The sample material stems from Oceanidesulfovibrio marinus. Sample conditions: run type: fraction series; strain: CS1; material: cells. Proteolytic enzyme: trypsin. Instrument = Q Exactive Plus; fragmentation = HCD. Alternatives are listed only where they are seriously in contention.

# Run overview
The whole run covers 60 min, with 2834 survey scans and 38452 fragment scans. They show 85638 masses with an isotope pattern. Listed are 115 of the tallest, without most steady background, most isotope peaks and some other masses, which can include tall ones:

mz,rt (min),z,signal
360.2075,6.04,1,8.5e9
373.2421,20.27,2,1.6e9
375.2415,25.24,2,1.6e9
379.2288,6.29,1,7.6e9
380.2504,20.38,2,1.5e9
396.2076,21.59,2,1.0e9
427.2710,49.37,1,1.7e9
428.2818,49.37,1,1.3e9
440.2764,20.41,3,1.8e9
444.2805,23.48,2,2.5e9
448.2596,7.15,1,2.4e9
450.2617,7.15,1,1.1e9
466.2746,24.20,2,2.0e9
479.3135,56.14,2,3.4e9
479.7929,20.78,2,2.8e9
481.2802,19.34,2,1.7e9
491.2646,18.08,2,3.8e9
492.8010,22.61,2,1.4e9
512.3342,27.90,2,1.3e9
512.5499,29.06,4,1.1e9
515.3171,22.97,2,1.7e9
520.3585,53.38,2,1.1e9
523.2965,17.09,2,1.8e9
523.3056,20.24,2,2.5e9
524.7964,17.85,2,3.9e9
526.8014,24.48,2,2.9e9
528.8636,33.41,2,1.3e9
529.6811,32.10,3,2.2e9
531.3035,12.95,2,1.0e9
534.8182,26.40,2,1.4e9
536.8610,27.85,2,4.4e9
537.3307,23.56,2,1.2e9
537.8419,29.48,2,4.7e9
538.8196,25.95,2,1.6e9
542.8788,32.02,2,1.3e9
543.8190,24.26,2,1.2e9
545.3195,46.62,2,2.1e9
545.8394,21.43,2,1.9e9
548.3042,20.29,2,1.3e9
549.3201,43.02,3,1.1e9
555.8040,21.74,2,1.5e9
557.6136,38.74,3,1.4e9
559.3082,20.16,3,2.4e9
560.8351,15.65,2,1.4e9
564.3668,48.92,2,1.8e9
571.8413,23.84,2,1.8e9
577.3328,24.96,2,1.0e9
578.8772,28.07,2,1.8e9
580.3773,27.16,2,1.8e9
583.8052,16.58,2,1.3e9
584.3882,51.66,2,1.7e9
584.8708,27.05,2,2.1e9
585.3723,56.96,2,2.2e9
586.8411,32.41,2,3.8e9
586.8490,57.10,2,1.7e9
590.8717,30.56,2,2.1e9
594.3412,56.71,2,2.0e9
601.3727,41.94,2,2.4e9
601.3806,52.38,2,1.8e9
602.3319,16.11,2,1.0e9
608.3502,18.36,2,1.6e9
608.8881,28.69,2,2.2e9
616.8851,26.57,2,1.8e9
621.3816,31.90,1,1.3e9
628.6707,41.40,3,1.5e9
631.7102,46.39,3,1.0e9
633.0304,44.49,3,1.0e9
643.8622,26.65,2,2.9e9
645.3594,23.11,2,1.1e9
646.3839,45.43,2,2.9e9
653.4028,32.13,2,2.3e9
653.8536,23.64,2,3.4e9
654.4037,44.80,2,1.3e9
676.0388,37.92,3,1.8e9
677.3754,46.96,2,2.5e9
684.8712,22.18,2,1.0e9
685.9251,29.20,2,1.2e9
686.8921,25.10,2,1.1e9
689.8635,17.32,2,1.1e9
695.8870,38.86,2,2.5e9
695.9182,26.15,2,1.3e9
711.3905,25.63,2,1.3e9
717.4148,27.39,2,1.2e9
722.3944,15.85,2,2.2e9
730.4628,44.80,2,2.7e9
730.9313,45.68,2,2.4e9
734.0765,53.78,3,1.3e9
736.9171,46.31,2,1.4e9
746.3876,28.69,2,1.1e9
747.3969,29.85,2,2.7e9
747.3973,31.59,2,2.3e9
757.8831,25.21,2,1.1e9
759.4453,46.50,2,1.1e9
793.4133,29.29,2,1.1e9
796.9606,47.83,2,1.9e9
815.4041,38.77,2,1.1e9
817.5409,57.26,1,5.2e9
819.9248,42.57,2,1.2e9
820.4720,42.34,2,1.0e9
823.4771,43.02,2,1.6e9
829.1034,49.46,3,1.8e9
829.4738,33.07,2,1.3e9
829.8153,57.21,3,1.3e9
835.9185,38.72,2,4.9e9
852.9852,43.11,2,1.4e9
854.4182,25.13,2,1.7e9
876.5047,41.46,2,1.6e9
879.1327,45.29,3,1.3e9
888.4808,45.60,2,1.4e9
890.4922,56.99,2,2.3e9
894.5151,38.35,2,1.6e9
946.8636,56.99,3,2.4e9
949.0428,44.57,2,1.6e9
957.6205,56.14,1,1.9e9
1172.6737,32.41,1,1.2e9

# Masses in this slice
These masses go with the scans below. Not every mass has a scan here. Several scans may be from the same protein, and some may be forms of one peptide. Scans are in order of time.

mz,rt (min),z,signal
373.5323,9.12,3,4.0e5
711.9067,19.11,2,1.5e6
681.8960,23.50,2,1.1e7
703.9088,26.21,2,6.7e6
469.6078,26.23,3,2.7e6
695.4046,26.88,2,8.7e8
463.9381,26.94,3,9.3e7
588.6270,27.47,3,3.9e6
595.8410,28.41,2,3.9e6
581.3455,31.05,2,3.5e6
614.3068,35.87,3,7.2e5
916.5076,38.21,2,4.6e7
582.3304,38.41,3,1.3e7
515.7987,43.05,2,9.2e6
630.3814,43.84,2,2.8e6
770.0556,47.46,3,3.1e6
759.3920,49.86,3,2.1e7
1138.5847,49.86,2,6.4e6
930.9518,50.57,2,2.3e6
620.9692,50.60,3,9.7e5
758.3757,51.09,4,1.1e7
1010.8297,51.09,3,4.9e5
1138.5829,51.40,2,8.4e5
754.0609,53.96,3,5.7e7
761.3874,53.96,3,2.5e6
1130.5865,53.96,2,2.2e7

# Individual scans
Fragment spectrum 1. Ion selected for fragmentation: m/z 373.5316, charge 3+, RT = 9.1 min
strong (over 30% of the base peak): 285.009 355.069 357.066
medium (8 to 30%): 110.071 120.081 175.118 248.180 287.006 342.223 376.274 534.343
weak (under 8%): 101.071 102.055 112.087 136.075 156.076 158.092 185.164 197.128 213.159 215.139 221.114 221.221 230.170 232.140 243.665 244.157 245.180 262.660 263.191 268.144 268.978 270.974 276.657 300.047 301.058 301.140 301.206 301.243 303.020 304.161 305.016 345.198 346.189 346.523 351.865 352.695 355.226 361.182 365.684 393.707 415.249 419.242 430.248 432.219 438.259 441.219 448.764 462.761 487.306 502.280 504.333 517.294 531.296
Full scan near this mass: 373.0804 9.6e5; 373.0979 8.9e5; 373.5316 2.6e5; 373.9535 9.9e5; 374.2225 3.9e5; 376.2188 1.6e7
Top hit: (+229.16)-AETFHER 60%; alternatively none of these 40%
Assignments:
imm. H	110.071
y1	175.118
imm. F	120.081
y2	304.161
tag ion	230.170
y3	441.219
b3	531.296
b2	430.248
y3++	221.114
y1-NH3	158.092
imm. R-NH3	112.087
b1	301.206
imm. E	102.055

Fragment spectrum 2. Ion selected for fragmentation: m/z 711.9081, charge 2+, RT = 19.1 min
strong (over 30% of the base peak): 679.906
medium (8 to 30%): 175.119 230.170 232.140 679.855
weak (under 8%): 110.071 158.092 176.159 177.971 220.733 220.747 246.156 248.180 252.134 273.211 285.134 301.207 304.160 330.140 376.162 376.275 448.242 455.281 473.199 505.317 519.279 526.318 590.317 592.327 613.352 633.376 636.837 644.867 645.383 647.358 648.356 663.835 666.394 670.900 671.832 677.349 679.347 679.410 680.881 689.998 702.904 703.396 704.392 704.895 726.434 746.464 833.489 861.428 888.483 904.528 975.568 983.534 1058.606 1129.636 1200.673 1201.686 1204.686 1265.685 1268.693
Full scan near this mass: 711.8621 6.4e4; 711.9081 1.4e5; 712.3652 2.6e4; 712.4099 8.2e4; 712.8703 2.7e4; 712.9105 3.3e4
Top hit: (+229.16)-AM(+15.99)AASLQEK(+229.16) 90%
Assignments:
precursor-CH4SO++	679.906
tag ion	230.170
y1	376.275
b1	301.207
a1	273.211
y5	833.489
y7	975.568
y6	904.528
y8-CH4SO	1058.606
y2	505.317
y3	633.376
b4-CH4SO	526.318
b3	519.279
b2	448.242
b4	590.317
b8-CH4SO	983.534
precursor-NH3++	703.396
y4	746.464
b3-CH4SO	455.281
b5	677.349
b5-CH4SO	613.352
b6-CH4SO	726.434
precursor-H2O++	702.904

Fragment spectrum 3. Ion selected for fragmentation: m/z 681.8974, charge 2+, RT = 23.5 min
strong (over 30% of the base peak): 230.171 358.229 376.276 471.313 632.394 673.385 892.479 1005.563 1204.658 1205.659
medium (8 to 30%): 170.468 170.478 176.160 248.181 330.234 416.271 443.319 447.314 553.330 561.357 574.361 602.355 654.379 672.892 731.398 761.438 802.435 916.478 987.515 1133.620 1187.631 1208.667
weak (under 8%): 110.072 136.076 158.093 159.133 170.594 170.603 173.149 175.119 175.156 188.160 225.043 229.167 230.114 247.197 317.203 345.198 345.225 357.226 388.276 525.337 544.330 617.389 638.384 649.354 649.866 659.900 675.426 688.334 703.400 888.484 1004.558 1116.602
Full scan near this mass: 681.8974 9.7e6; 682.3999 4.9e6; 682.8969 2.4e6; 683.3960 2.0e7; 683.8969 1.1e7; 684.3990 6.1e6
Top hit: (+229.16)-QLMEANAK(+229.16) 99%
Assignments:
tag ion	230.171
b1	358.229
precursor-NH3++	673.385
b2	471.313
y4	632.394
y1	376.276
y7	1005.563
y6	892.479
b4	731.398
y5	761.438
b3	602.355
a1	330.234
y3	561.357
y2	447.314
precursor-H2O++	672.892
b6	916.478
b7	987.515
b5	802.435
a2	443.319
a3	574.361
a4	703.400
y3-NH3	544.330
a6	888.484

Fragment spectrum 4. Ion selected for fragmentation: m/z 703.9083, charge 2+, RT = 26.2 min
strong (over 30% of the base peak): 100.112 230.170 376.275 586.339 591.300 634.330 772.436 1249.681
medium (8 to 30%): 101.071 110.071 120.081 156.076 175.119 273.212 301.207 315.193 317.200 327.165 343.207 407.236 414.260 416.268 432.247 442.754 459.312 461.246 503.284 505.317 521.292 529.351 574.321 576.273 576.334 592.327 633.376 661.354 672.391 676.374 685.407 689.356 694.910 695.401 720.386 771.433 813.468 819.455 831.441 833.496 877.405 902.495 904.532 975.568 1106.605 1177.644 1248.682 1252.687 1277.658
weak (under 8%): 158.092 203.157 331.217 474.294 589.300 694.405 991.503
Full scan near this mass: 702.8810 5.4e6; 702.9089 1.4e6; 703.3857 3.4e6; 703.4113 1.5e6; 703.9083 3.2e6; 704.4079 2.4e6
Against scan 2, the neutral mass is about 16.00 Da lighter. Recurring here: that scan's b1, y1, y2, y3, y5, y6 and y7. Shifted by that mass: scan 2's b2 to 432.247, b3 to 503.284, b4 to 574.321, b5 to 661.354.
Top hit: (+229.16)-AMAASLQEK(+229.16) 99%
Assignments:
tag ion	230.170
y1	376.275
b1	301.207
b2	432.247
b3	503.284
b4	574.321
y2	505.317
y6	904.532
y5	833.496
b5	661.354
imm. Q	101.071
y3	633.376
a1	273.212
y8	1106.605
y7	975.568
b7	902.495

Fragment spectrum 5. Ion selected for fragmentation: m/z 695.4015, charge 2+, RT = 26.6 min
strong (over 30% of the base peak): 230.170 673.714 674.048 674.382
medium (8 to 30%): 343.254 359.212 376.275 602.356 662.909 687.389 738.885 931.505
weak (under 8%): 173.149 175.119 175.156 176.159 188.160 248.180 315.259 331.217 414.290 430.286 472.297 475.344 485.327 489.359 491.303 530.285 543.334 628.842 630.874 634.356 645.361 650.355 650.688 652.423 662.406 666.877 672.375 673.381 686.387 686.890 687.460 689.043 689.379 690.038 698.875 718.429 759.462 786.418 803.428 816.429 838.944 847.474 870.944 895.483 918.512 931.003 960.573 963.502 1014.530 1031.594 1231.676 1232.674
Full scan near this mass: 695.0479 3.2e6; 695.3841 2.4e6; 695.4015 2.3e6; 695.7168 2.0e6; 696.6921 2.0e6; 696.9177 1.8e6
Top hit: (+229.16)-ELAENIDK(+229.16) 99%
Assignments:
tag ion	230.170
y1	376.275
b1	359.212
b7	1014.530
b2	472.297
precursor-NH3++	686.890
y6	918.512
y7	1031.594
b4	672.375
b3	543.334
y2	491.303
y4	718.429
b5	786.418
a1	331.217
y5	847.474

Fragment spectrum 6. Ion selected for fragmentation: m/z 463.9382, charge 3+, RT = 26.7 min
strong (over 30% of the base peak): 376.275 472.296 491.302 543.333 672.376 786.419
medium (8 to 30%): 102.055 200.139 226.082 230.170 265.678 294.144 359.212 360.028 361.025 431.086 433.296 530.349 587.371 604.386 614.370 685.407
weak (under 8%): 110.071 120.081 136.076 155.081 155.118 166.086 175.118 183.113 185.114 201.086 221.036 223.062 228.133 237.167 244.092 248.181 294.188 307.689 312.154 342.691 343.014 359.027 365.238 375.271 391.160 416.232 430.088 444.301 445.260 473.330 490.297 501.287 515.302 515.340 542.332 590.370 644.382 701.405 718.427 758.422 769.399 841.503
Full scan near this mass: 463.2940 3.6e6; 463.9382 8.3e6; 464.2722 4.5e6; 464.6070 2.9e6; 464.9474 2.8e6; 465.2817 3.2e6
The same neutral mass as scan 5, at another charge and at about the same time. Recurring here: that scan's b1, b2, b3, b4, b5, y1, y2 and y4.
Top hit: (+229.16)-ELAENIDK(+229.16) 99%
Assignments:
y2	491.302
y1	376.275
b3	543.333
b5	786.419
b4	672.376
b2	472.296
tag ion	230.170
b1	359.212
imm. E	102.055
y3	604.386
int NI-CO	200.139
int EN-H2O	226.082
a5	758.422
a2	444.301
int EN	244.092
a4	644.382
y4	718.427
a3	515.340
int AE	201.086
int NI	228.133
y4-NH3	701.405
b5-NH3	769.399

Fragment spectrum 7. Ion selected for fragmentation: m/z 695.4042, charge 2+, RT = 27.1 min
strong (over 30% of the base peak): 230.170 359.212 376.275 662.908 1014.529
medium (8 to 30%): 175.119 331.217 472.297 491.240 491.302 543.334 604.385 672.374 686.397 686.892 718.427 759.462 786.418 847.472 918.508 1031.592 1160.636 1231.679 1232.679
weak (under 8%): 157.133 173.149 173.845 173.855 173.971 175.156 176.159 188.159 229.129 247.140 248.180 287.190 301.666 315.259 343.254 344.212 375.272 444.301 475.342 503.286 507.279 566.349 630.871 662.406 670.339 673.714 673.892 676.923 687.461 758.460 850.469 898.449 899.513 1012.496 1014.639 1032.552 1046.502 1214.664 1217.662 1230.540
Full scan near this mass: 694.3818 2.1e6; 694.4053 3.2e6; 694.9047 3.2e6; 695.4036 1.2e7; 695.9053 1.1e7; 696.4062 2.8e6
The same neutral mass as scan 6, in a different charge state and at about the same time. Shared peaks include scan 6's b2, b3, b4, b5, y1, y2, y3 and y4.
Top hit: (+229.16)-ELAENIDK(+229.16) 99%
Assignments:
y1	376.275
tag ion	230.170
b1	359.212
b7	1014.529
b2	472.297
precursor-NH3++	686.892
y6	918.508
b3	543.334
y2	491.302
b4	672.374
y4	718.427
b5	786.418
y7	1031.592
precursor-H2O++	686.397
a1	331.217
y5	847.472
y3	604.385
a2	444.301

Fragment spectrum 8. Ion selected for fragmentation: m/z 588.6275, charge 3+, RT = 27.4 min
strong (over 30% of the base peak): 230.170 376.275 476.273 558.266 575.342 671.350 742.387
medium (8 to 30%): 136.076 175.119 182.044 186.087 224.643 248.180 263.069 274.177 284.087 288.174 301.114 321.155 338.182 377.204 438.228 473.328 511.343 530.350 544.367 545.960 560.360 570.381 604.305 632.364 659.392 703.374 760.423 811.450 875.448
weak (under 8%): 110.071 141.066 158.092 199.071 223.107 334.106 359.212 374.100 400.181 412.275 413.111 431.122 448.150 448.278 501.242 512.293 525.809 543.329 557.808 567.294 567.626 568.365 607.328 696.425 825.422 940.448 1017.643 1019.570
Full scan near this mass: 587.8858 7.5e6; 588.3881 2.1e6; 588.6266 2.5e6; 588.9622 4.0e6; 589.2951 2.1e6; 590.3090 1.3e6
Top hit: (+229.16)-M(+15.99)VVGQDM(+15.99)AIGYYR 99%
Assignments:
y4	558.266
b3	575.342
tag ion	230.170
y5	671.350
b2	476.273
y6	742.387
y1	175.119
b6	875.448
imm. Y	136.076
int GQD	301.114
int DM(+15.99)	263.069
b4	632.364
b3-CH4SO	511.343
y2-NH3	321.155
int GQ	186.087
b5	760.423
b1	377.204
b6-CH4SO	811.450
y2	338.182
b5-CH4SO	696.425
b4-CH4SO	568.365
y1-NH3	158.092
y8-CH4SO	940.448
y3	501.242
y7-CH4SO	825.422
b2-CH4SO	412.275
int DM(+15.99)A	334.106
int GQDM(+15.99)	448.150
precursor-CH4SO+++ M+1	567.626
int VGQD	400.181
precursor-CH4SO+++	567.294
a2	448.278

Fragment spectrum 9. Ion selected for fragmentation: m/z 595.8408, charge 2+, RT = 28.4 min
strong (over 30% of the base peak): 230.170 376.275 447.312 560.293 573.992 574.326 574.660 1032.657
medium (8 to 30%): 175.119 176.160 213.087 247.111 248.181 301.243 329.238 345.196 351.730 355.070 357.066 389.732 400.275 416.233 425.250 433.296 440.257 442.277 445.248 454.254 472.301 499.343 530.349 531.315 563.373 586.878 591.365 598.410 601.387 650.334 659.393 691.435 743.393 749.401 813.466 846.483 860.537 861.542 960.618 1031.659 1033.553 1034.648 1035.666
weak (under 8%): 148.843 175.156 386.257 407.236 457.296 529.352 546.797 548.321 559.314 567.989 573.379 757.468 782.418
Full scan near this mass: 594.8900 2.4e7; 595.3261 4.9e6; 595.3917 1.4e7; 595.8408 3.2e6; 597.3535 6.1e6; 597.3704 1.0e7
Top hit: (+229.16)-DYAAVPLGR 55%; alternatively none of these 45%
Assignments:
tag ion	230.170
b5	749.401
y1	175.119
b4	650.334
y8	846.483
b1	345.196
y4-NH3	425.250
y4	442.277

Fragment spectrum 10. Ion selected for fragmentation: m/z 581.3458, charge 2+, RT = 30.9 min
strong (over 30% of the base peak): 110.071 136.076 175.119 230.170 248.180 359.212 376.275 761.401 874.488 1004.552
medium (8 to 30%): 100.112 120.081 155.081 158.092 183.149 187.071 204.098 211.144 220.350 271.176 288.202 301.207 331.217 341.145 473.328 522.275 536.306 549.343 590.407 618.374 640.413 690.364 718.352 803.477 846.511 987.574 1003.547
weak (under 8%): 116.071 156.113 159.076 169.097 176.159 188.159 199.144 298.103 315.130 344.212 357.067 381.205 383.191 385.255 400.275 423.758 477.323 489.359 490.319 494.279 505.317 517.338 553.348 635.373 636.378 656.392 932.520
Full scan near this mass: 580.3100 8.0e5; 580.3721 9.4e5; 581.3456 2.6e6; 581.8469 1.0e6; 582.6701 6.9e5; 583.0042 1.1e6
Top hit: (+229.16)-EYPAAIIR 99%
Assignments:
y1	175.119
tag ion	230.170
imm. Y	136.076
b5	761.401
b1	359.212
b6	874.488
b2	522.275
y7	803.477
y6	640.413
y2-NH3	271.176
y2	288.202
a1	331.217
b4	690.364
y1-NH3	158.092
b7	987.574
a2	494.279

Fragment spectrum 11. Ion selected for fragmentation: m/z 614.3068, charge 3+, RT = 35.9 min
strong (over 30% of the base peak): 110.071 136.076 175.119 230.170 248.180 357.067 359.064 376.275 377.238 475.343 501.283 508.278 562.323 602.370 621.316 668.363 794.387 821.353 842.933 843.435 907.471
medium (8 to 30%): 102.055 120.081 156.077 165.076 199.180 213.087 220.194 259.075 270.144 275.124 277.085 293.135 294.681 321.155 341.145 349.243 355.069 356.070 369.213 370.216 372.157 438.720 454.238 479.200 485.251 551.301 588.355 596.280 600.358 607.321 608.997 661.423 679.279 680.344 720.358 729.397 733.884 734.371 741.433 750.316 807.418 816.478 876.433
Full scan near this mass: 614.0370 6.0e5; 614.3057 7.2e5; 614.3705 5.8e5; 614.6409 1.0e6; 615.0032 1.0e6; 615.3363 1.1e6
Top hit: (+229.16)-GTYENLIAAAEGEHH 99%
Assignments:
b5	794.387
tag ion	230.170
b6	907.471
y8	821.353
imm. Y	136.076
imm. H	110.071
b4	680.344
y1	156.077
b3	551.301
y7	750.316
y2-H2O	275.124
y6	679.279
imm. E	102.055
y2	293.135
y4	479.200

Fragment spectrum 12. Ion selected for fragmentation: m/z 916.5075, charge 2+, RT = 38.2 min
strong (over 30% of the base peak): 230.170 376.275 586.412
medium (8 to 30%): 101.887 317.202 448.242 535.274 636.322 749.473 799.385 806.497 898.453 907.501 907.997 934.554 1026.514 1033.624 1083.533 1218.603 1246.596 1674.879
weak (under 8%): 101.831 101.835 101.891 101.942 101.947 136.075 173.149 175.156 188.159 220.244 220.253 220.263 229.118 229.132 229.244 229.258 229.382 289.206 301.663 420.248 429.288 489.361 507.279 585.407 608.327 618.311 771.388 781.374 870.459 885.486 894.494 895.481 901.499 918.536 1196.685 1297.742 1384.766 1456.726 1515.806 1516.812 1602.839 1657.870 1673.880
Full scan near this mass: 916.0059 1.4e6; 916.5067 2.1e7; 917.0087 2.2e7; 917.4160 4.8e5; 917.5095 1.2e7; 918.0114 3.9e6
Top hit: (+229.16)-SMSTYVQGYPLK(+229.16) 99%
Assignments:
y3	586.412
y1	376.275
tag ion	230.170
y5	806.497
b9	1246.596
b5	799.385
b6	898.453
b4	636.322
b7	1026.514
b1	317.202
y6	934.554
b8	1083.533
b2	448.242
b3	535.274
precursor-NH3++	907.997
y7	1033.624
a9	1218.603
precursor-H2O++	907.501
y4	749.473
y8	1196.685
a5	771.388
y10	1384.766
imm. Y	136.075
b11	1456.726
b5-H2O	781.374
y2	489.361
y9	1297.742
a6	870.459
a2	420.248
b4-H2O	618.311
a1	289.206
a4	608.327
y11 M+1	1516.812
y11	1515.806
a3	507.279

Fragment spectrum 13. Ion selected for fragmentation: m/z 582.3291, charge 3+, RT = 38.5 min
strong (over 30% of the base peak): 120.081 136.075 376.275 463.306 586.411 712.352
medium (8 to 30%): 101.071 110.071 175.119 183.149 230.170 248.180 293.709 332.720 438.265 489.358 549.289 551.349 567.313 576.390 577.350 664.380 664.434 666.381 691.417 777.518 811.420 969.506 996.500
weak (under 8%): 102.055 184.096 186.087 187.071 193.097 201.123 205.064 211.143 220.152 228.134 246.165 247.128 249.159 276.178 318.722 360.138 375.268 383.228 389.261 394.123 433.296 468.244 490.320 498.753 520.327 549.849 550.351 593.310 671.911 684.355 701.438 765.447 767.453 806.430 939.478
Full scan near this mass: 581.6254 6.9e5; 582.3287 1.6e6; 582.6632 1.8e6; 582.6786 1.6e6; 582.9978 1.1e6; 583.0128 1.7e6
Against scan 12, this peptide measures about 87.03 Da lighter. The peaks in common include scan 12's y1, y2 and y3. Shifted by that mass: scan 12's b4 to 549.289 (b3 here), b5 to 712.352 (b4 here), b6 to 811.420 (b5 here), b7 to 939.478 (b6 here), b8 to 996.500 (b7 here).
Top hit: (+229.16)-MSTYVQGYPLK(+229.16) 99%
Assignments:
imm. Y	136.075
y3	586.411
y1	376.275
b4	712.352
tag ion	230.170
y3++	293.709
y2	489.358
b5	811.420
b7	996.500
b3	549.289
int PL-CO	183.149
imm. Q	101.071
b6	939.478
int QG	186.087
int VQ	228.134
int PL	211.143
a4	684.355

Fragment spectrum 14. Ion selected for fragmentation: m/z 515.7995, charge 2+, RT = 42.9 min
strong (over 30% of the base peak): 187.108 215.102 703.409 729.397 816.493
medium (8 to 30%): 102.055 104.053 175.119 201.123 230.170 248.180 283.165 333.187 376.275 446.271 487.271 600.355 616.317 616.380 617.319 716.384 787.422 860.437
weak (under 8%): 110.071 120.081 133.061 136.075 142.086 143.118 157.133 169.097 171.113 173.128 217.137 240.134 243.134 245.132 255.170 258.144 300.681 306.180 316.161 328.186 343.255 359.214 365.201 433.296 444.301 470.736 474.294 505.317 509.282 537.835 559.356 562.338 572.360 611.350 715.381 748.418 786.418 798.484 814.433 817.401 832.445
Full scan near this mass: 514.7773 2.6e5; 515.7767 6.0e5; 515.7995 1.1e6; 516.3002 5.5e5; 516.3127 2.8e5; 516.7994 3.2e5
Top hit: DVLSGLLSAR 99%
Assignments:
a2	187.108
y7	703.409
b2	215.102
y8	816.493
y6	616.380
y1	175.119
y4	446.271
y3	333.187
int LS	201.123
int LSG	258.144
int LS-CO	173.128
b3	328.186
y5	559.356
int LSG-H2O	240.134
int GL	171.113
y3-NH3	316.161
y8-H2O	798.484
int GL-CO	143.118

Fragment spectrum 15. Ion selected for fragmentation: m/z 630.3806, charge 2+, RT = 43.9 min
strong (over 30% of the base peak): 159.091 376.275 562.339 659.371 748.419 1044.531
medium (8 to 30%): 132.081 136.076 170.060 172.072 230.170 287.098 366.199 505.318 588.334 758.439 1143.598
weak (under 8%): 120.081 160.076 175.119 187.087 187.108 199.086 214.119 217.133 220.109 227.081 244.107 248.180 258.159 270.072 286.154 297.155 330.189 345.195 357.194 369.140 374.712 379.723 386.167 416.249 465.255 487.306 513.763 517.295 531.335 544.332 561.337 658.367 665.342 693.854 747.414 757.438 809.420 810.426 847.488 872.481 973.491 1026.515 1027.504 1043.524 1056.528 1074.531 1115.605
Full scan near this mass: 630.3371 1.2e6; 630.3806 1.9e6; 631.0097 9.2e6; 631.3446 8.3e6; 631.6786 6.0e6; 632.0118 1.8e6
Top hit: (+229.16)-DVLSGLLSAR 60%; alternatively none of these 40%
Assignments:
tag ion	230.170
y1	175.119
b1	345.195
Probable second peptide in the scan: (+229.16)-WTAAVNGDVWGEK(+229.16)/3 at m/z 631.01, with y1 376.275, y2 505.318, b2 517.295, y3 562.339, b3 588.334, b4 659.371, y4 748.419, b5 758.439, y5 847.488, b6 872.481, b8 1044.531, b9 1143.598

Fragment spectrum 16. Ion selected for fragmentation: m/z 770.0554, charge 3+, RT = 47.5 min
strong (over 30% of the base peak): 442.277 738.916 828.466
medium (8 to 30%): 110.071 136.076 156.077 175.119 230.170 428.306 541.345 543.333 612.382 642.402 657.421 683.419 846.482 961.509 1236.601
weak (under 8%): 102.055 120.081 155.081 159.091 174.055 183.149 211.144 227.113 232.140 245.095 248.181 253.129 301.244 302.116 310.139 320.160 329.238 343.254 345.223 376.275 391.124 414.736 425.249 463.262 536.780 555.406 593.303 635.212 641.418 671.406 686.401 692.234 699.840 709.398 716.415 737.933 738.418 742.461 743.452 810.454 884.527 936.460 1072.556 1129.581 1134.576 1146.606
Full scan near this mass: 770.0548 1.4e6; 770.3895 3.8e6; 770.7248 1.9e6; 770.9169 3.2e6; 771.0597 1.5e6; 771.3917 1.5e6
Top hit: (+229.16)-VVDVEGPM(+15.99)GW(+31.99)DYAAVPLGR 90%
Assignments:
y4	442.277
b6	828.466
b3	543.333
y6	612.382
y7	683.419
b4	642.402
imm. Y	136.076
y5	541.345
tag ion	230.170
y8	846.482
y1	175.119
y11	1236.601
b2	428.306
y9	961.509
b1	329.238
b8	1072.556
int GW(+31.99)D	391.124
y2	232.140
int PM(+15.99)GW(+31.99)D	635.212
y4-NH3	425.249
int PL-CO	183.149
int PM(+15.99)	245.095
imm. W	159.091
b6-H2O	810.454
int PL	211.144
imm. E	102.055
b9	1129.581
int GPM(+15.99)	302.116
int GP	155.081
a1	301.244
y3	345.223

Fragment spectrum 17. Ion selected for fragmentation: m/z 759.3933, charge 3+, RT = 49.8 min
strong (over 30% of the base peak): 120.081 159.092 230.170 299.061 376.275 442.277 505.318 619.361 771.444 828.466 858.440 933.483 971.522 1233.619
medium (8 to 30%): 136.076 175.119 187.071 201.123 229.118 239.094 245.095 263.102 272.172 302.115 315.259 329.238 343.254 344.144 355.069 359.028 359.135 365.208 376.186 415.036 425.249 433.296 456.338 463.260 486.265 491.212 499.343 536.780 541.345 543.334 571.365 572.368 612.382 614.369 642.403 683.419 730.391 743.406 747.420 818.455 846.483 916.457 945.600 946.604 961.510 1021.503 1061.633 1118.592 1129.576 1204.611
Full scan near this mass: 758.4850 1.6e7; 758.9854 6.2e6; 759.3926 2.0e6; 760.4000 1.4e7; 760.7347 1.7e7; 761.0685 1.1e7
Against scan 16, this peptide measures about 31.99 Da lighter. The peaks in common include scan 16's b9, y1, y4, y5, y6, y7, y8 and y9. Shifted by that mass: scan 16's y11 to 1204.611.
Top hit: (+229.16)-VVDVEGPM(+15.99)GWDYAAVPLGR 99%
Assignments:
y4	442.277
tag ion	230.170
b6	828.466
b5	771.444
imm. W	159.092
y7	683.419
y9	961.510
y8	846.483
y6	612.382
b3	543.334
b4	642.403
y5	541.345
imm. Y	136.076
y1	175.119
y11	1204.611
int DVE	344.144
int GPM(+15.99)	302.115
y4-NH3	425.249
b9	1129.576
int GWD	359.135
b1	329.238

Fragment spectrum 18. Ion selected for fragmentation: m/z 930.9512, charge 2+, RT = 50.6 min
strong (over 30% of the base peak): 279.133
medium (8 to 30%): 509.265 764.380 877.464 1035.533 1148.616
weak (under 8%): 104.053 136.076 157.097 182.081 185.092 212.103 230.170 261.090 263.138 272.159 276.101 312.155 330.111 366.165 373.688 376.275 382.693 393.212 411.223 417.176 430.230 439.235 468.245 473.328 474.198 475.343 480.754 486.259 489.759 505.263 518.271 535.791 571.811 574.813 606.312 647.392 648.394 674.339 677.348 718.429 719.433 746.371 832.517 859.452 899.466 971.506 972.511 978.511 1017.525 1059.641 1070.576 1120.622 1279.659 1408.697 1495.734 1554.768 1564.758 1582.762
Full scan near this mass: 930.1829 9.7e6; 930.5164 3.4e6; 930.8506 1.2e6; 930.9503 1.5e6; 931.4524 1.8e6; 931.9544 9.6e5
Top hit: (+229.16)-GMSTASITGLMESSPY 99%
Assignments:
y2	279.133
b9	1035.533
b10	1148.616
b6	764.380
b7	877.464
y3	366.165
int ME	261.090
b8	978.511
b5	677.348
tag ion	230.170
int SP	185.092
imm. M	104.053
b12	1408.697
b7-H2O	859.452
b11	1279.659
b6-H2O	746.371
b14-H2O	1564.758
imm. Y	136.076
int SP-CO	157.097
b13	1495.734
b4	606.312
b14	1582.762
y1	182.081
a10	1120.622
a14	1554.768
b3	505.263
b9-H2O	1017.525
int ASI	272.159

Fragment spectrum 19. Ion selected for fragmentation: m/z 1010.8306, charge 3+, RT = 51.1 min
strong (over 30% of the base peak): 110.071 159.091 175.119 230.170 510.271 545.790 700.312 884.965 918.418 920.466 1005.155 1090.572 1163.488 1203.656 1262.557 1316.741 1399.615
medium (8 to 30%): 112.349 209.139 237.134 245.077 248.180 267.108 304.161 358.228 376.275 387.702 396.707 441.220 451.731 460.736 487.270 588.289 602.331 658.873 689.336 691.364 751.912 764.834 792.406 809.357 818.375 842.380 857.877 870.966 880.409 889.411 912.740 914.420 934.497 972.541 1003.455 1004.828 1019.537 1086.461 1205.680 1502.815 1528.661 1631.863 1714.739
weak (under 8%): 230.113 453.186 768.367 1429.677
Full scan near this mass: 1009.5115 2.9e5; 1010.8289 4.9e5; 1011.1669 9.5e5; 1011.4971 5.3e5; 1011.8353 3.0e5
Top hit: (+229.16)-QEGFTQVALLWEHVC(+57.02)NAETFHER 99%
Assignments:
y9	1163.488
imm. H	110.071
y11++	700.312
imm. W	159.091
b8	1090.572
y10	1262.557
b6	920.466
b10	1316.741
b9	1203.656
precursor-NH3+++	1005.155
y1	175.119
tag ion	230.170
b13++	884.965
y11	1399.615
y12	1528.661
y13	1714.739
y5	689.336
b12	1631.863
b14++	934.497
y13++	857.877
b4	691.364
y3	441.220
b7	1019.537
y12++	764.834
b2	487.270
y8	1003.455
y6	818.375
b1	358.228
int HV	237.134
y4	588.289
int HV-CO	209.139
y7	889.411
y14++	914.420
y2	304.161
precursor-H2O+++	1004.828
b5	792.406
int EH	267.108
b11	1502.815
int TQ	230.113
int WEH	453.186

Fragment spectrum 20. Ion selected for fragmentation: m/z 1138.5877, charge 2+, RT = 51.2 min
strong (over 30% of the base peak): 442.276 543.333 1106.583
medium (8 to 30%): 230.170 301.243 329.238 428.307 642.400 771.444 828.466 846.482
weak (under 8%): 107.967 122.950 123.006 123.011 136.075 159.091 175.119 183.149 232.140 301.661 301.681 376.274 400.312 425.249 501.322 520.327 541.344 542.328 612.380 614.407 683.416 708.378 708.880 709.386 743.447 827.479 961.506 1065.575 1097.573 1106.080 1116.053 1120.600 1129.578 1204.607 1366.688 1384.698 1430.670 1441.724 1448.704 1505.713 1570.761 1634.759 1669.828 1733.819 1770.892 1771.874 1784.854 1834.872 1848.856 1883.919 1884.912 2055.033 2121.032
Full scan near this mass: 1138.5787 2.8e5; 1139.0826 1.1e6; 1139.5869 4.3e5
The same neutral mass as scan 17, in a different charge state. Shared peaks include that scan's y1, y4, y5, y6, y7, y8, y9 and y11.
Top hit: (+229.16)-VVDVEGPM(+15.99)GWDYAAVPLGR 99%
Assignments:
precursor-CH4SO++	1106.583
b3	543.333
y4	442.276
b5	771.444
y8	846.482
b1	329.238
tag ion	230.170
b4	642.400
b2	428.307
a1	301.243
b6	828.466
y14-CH4SO	1441.724
b9	1129.578
y14	1505.713
y16-CH4SO	1669.828
y1	175.119
b11-CH4SO	1366.688
b15-CH4SO	1770.892
y16	1733.819
y4-NH3	425.249
y5	541.344
y15-CH4SO	1570.761
y13-CH4SO	1384.698
y18-CH4SO M+1	1884.912
b11	1430.670
y7	683.416
y2	232.140
imm. W	159.091
y17-CH4SO	1784.854
a5	743.447
b15	1834.872
y11	1204.607
y13	1448.704
y18-CH4SO	1883.919
y9	961.506
a2	400.312
y15	1634.759
y6	612.380
a4	614.407
imm. Y	136.075
b9-CH4SO	1065.575
y17	1848.856

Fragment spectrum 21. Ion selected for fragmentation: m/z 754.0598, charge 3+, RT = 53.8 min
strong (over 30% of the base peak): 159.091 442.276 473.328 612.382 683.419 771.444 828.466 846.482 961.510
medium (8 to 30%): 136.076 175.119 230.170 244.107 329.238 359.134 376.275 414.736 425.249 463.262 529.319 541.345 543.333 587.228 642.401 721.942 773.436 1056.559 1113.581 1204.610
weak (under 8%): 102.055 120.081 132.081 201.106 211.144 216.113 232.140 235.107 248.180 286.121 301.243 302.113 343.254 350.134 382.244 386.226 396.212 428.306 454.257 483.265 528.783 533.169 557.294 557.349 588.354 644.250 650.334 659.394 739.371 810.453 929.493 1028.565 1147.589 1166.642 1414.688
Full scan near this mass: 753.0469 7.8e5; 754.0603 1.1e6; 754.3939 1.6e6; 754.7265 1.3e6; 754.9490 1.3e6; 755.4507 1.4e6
Against scan 17, the neutral mass is about 16.00 Da lighter. Recurring here: that scan's y1, y4, y5, y6, y7, y8, y9 and y11. Shifted by that mass: that scan's b9 to 1113.581.
Top hit: (+229.16)-VVDVEGPMGWDYAAVPLGR 99%
Assignments:
y4	442.276
imm. W	159.091
b6	828.466
y6	612.382
b5	771.444
y8	846.482
y7	683.419
y9	961.510
b9	1113.581
y5	541.345
b4	642.401
b3	543.333
imm. Y	136.076
tag ion	230.170
b8	1056.559
int GW	244.107
y4-NH3	425.249
b1	329.238
int GWD	359.134
y1	175.119
y11	1204.610
int PMGWD	587.228
y10	1147.589
int GPM	286.121
b6-H2O	810.453
int WD	302.113
b11	1414.688
b2	428.306
a1	301.243
y2	232.140
int GW-CO	216.113
imm. E	102.055
int YA	235.107
int PL	211.144
a8	1028.565
int DYA	350.134

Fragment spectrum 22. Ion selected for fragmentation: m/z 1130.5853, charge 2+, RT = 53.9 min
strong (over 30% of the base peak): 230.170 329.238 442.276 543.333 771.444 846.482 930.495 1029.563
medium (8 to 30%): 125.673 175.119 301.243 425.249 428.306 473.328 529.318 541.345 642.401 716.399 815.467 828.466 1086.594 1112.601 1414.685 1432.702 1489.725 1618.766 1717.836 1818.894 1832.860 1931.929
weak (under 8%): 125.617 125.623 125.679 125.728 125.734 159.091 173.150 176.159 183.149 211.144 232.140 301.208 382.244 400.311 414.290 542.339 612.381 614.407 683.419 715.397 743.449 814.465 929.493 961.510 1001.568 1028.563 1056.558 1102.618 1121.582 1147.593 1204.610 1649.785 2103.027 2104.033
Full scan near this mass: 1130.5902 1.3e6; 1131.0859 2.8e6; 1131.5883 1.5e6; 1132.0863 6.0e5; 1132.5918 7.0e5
The same neutral mass as scan 21, at another charge and at about the same time. Shared peaks include scan 21's y4, y5, y6, y7, y8, y9, y10 and y11.
Top hit: (+229.16)-VVDVEGPMGWDYAAVPLGR 99%
Assignments:
b3	543.333
y4	442.276
b1	329.238
b5	771.444
y8	846.482
tag ion	230.170
b4	642.401
b2	428.306
a1	301.243
y14	1489.725
b6	828.466
y16	1717.836
b11	1414.685
y4-NH3	425.249
y15	1618.766
y1	175.119
b15	1818.894
y13	1432.702
y18	1931.929
y5	541.345
y17	1832.860
b8	1056.558
precursor-H2O++	1121.582
y11	1204.610
y2	232.140
y6	612.381
y7	683.419
y9	961.510
a5	743.449
a2	400.311
a8	1028.563
int PL	211.144
y10	1147.593
a4	614.407
int PL-CO	183.149
imm. W	159.091

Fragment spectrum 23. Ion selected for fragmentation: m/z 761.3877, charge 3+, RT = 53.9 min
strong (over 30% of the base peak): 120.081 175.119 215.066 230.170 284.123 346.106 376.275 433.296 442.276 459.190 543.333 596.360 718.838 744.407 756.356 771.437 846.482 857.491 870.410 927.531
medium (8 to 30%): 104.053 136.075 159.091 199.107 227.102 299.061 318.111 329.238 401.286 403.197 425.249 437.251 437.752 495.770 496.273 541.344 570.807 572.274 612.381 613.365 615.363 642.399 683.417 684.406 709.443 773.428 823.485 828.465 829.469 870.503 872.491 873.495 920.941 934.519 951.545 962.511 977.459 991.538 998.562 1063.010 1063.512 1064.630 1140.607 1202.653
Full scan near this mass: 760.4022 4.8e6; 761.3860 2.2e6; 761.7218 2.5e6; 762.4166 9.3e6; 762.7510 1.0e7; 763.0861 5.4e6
Compared with scan 21, this peptide measures about 21.98 Da heavier. Recurring here: that scan's b5, b6, y1, y4, y5, y6, y7 and y8.
Top hit: (+229.16)-VVDVEGPMGWDYAAVPLGR with a sodium ion in place of a proton (+21.982 Da) (unlocalised) 90%
Assignments:
b5	771.437
int EGP	284.123
y4	442.276
b3	543.333
y1	175.119
y13-H2O++	718.838
y14++	756.356
tag ion	230.170
y8	846.482
y16++	870.410
imm. W	159.091
imm. Y	136.075
b1	329.238
y7	683.417
imm. M	104.053
y6	612.381
b6	828.465
y4-NH3	425.249
y18++	977.459
y5	541.344
b4	642.399

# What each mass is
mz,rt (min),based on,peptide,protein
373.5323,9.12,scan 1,(+229.16)-AETFHER (uncertain),"Rubrerythrin (A0A6P1ZBI9), if the peptide is right"
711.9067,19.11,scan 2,(+229.16)-AM(+15.99)AASLQEK(+229.16),histidine kinase (A0A6P1ZHX1)
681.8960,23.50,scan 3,(+229.16)-QLMEANAK(+229.16),histidine kinase (A0A6P1ZHX1)
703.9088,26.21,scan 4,(+229.16)-AMAASLQEK(+229.16),histidine kinase (A0A6P1ZHX1)
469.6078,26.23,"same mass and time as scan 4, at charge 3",(+229.16)-AMAASLQEK(+229.16),histidine kinase (A0A6P1ZHX1)
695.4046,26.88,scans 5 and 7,(+229.16)-ELAENIDK(+229.16),Rubrerythrin (A0A6P1ZBI9)
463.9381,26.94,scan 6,(+229.16)-ELAENIDK(+229.16),Rubrerythrin (A0A6P1ZBI9)
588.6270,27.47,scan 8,(+229.16)-M(+15.99)VVGQDM(+15.99)AIGYYR,Bacteriocin (A0A6P1ZMJ8)
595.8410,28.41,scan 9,(+229.16)-DYAAVPLGR (uncertain),"Bacteriocin (A0A6P1ZMJ8), if the peptide is right"
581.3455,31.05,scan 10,(+229.16)-EYPAAIIR,Rubrerythrin (A0A6P1ZBI9)
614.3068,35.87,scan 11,(+229.16)-GTYENLIAAAEGEHH,Rubrerythrin (A0A6P1ZBI9)
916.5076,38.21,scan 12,(+229.16)-SMSTYVQGYPLK(+229.16),Bacteriocin (A0A6P1ZMJ8)
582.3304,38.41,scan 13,(+229.16)-MSTYVQGYPLK(+229.16),Bacteriocin (A0A6P1ZMJ8)
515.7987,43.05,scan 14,DVLSGLLSAR,Bacteriocin (A0A6P1ZMJ8)
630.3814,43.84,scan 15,(+229.16)-DVLSGLLSAR (uncertain),"Bacteriocin (A0A6P1ZMJ8), if the peptide is right"
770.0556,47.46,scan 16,(+229.16)-VVDVEGPM(+15.99)GW(+31.99)DYAAVPLGR,Bacteriocin (A0A6P1ZMJ8)
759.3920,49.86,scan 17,(+229.16)-VVDVEGPM(+15.99)GWDYAAVPLGR,Bacteriocin (A0A6P1ZMJ8)
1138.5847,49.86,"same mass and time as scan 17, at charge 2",(+229.16)-VVDVEGPM(+15.99)GWDYAAVPLGR,Bacteriocin (A0A6P1ZMJ8)
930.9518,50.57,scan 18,(+229.16)-GMSTASITGLMESSPY,Bacteriocin (A0A6P1ZMJ8)
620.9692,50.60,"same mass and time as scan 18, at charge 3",(+229.16)-GMSTASITGLMESSPY,Bacteriocin (A0A6P1ZMJ8)
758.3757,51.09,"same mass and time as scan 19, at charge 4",(+229.16)-QEGFTQVALLWEHVC(+57.02)NAETFHER,Rubrerythrin (A0A6P1ZBI9)
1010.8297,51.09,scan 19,(+229.16)-QEGFTQVALLWEHVC(+57.02)NAETFHER,Rubrerythrin (A0A6P1ZBI9)
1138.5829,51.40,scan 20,(+229.16)-VVDVEGPM(+15.99)GWDYAAVPLGR,Bacteriocin (A0A6P1ZMJ8)
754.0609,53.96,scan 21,(+229.16)-VVDVEGPMGWDYAAVPLGR,Bacteriocin (A0A6P1ZMJ8)
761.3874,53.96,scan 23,"(+229.16)-VVDVEGPMGWDYAAVPLGR, carrying a sodium ion in place of a proton (+21.982 Da) at an undetermined site",Bacteriocin (A0A6P1ZMJ8)
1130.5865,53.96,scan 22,(+229.16)-VVDVEGPMGWDYAAVPLGR,Bacteriocin (A0A6P1ZMJ8)

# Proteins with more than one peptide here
- Scans 2, 3 and 4: 2 peptides of histidine kinase (DQK91_09230, A0A6P1ZHX1). These scans cover residues 147-154 and 168-176 of its 398 residues.
- Scans 5, 6, 7, 10, 11 and 19: 4 peptides of Rubrerythrin (DQK91_18450, A0A6P1ZBI9). These scans cover residues 77-99, 114-136 and 140-147 of its 194 residues. Scan 1 may belong here too.
- Scans 8, 12, 13, 14, 16, 17, 18, 20, 21, 22 and 23: 6 peptides of Bacteriocin (DQK91_03030, A0A6P1ZMJ8). These scans cover residues 25-34, 36-54, 123-138, 181-192 and 224-236 of its 267 residues. Scans 9 and 15 may belong here too.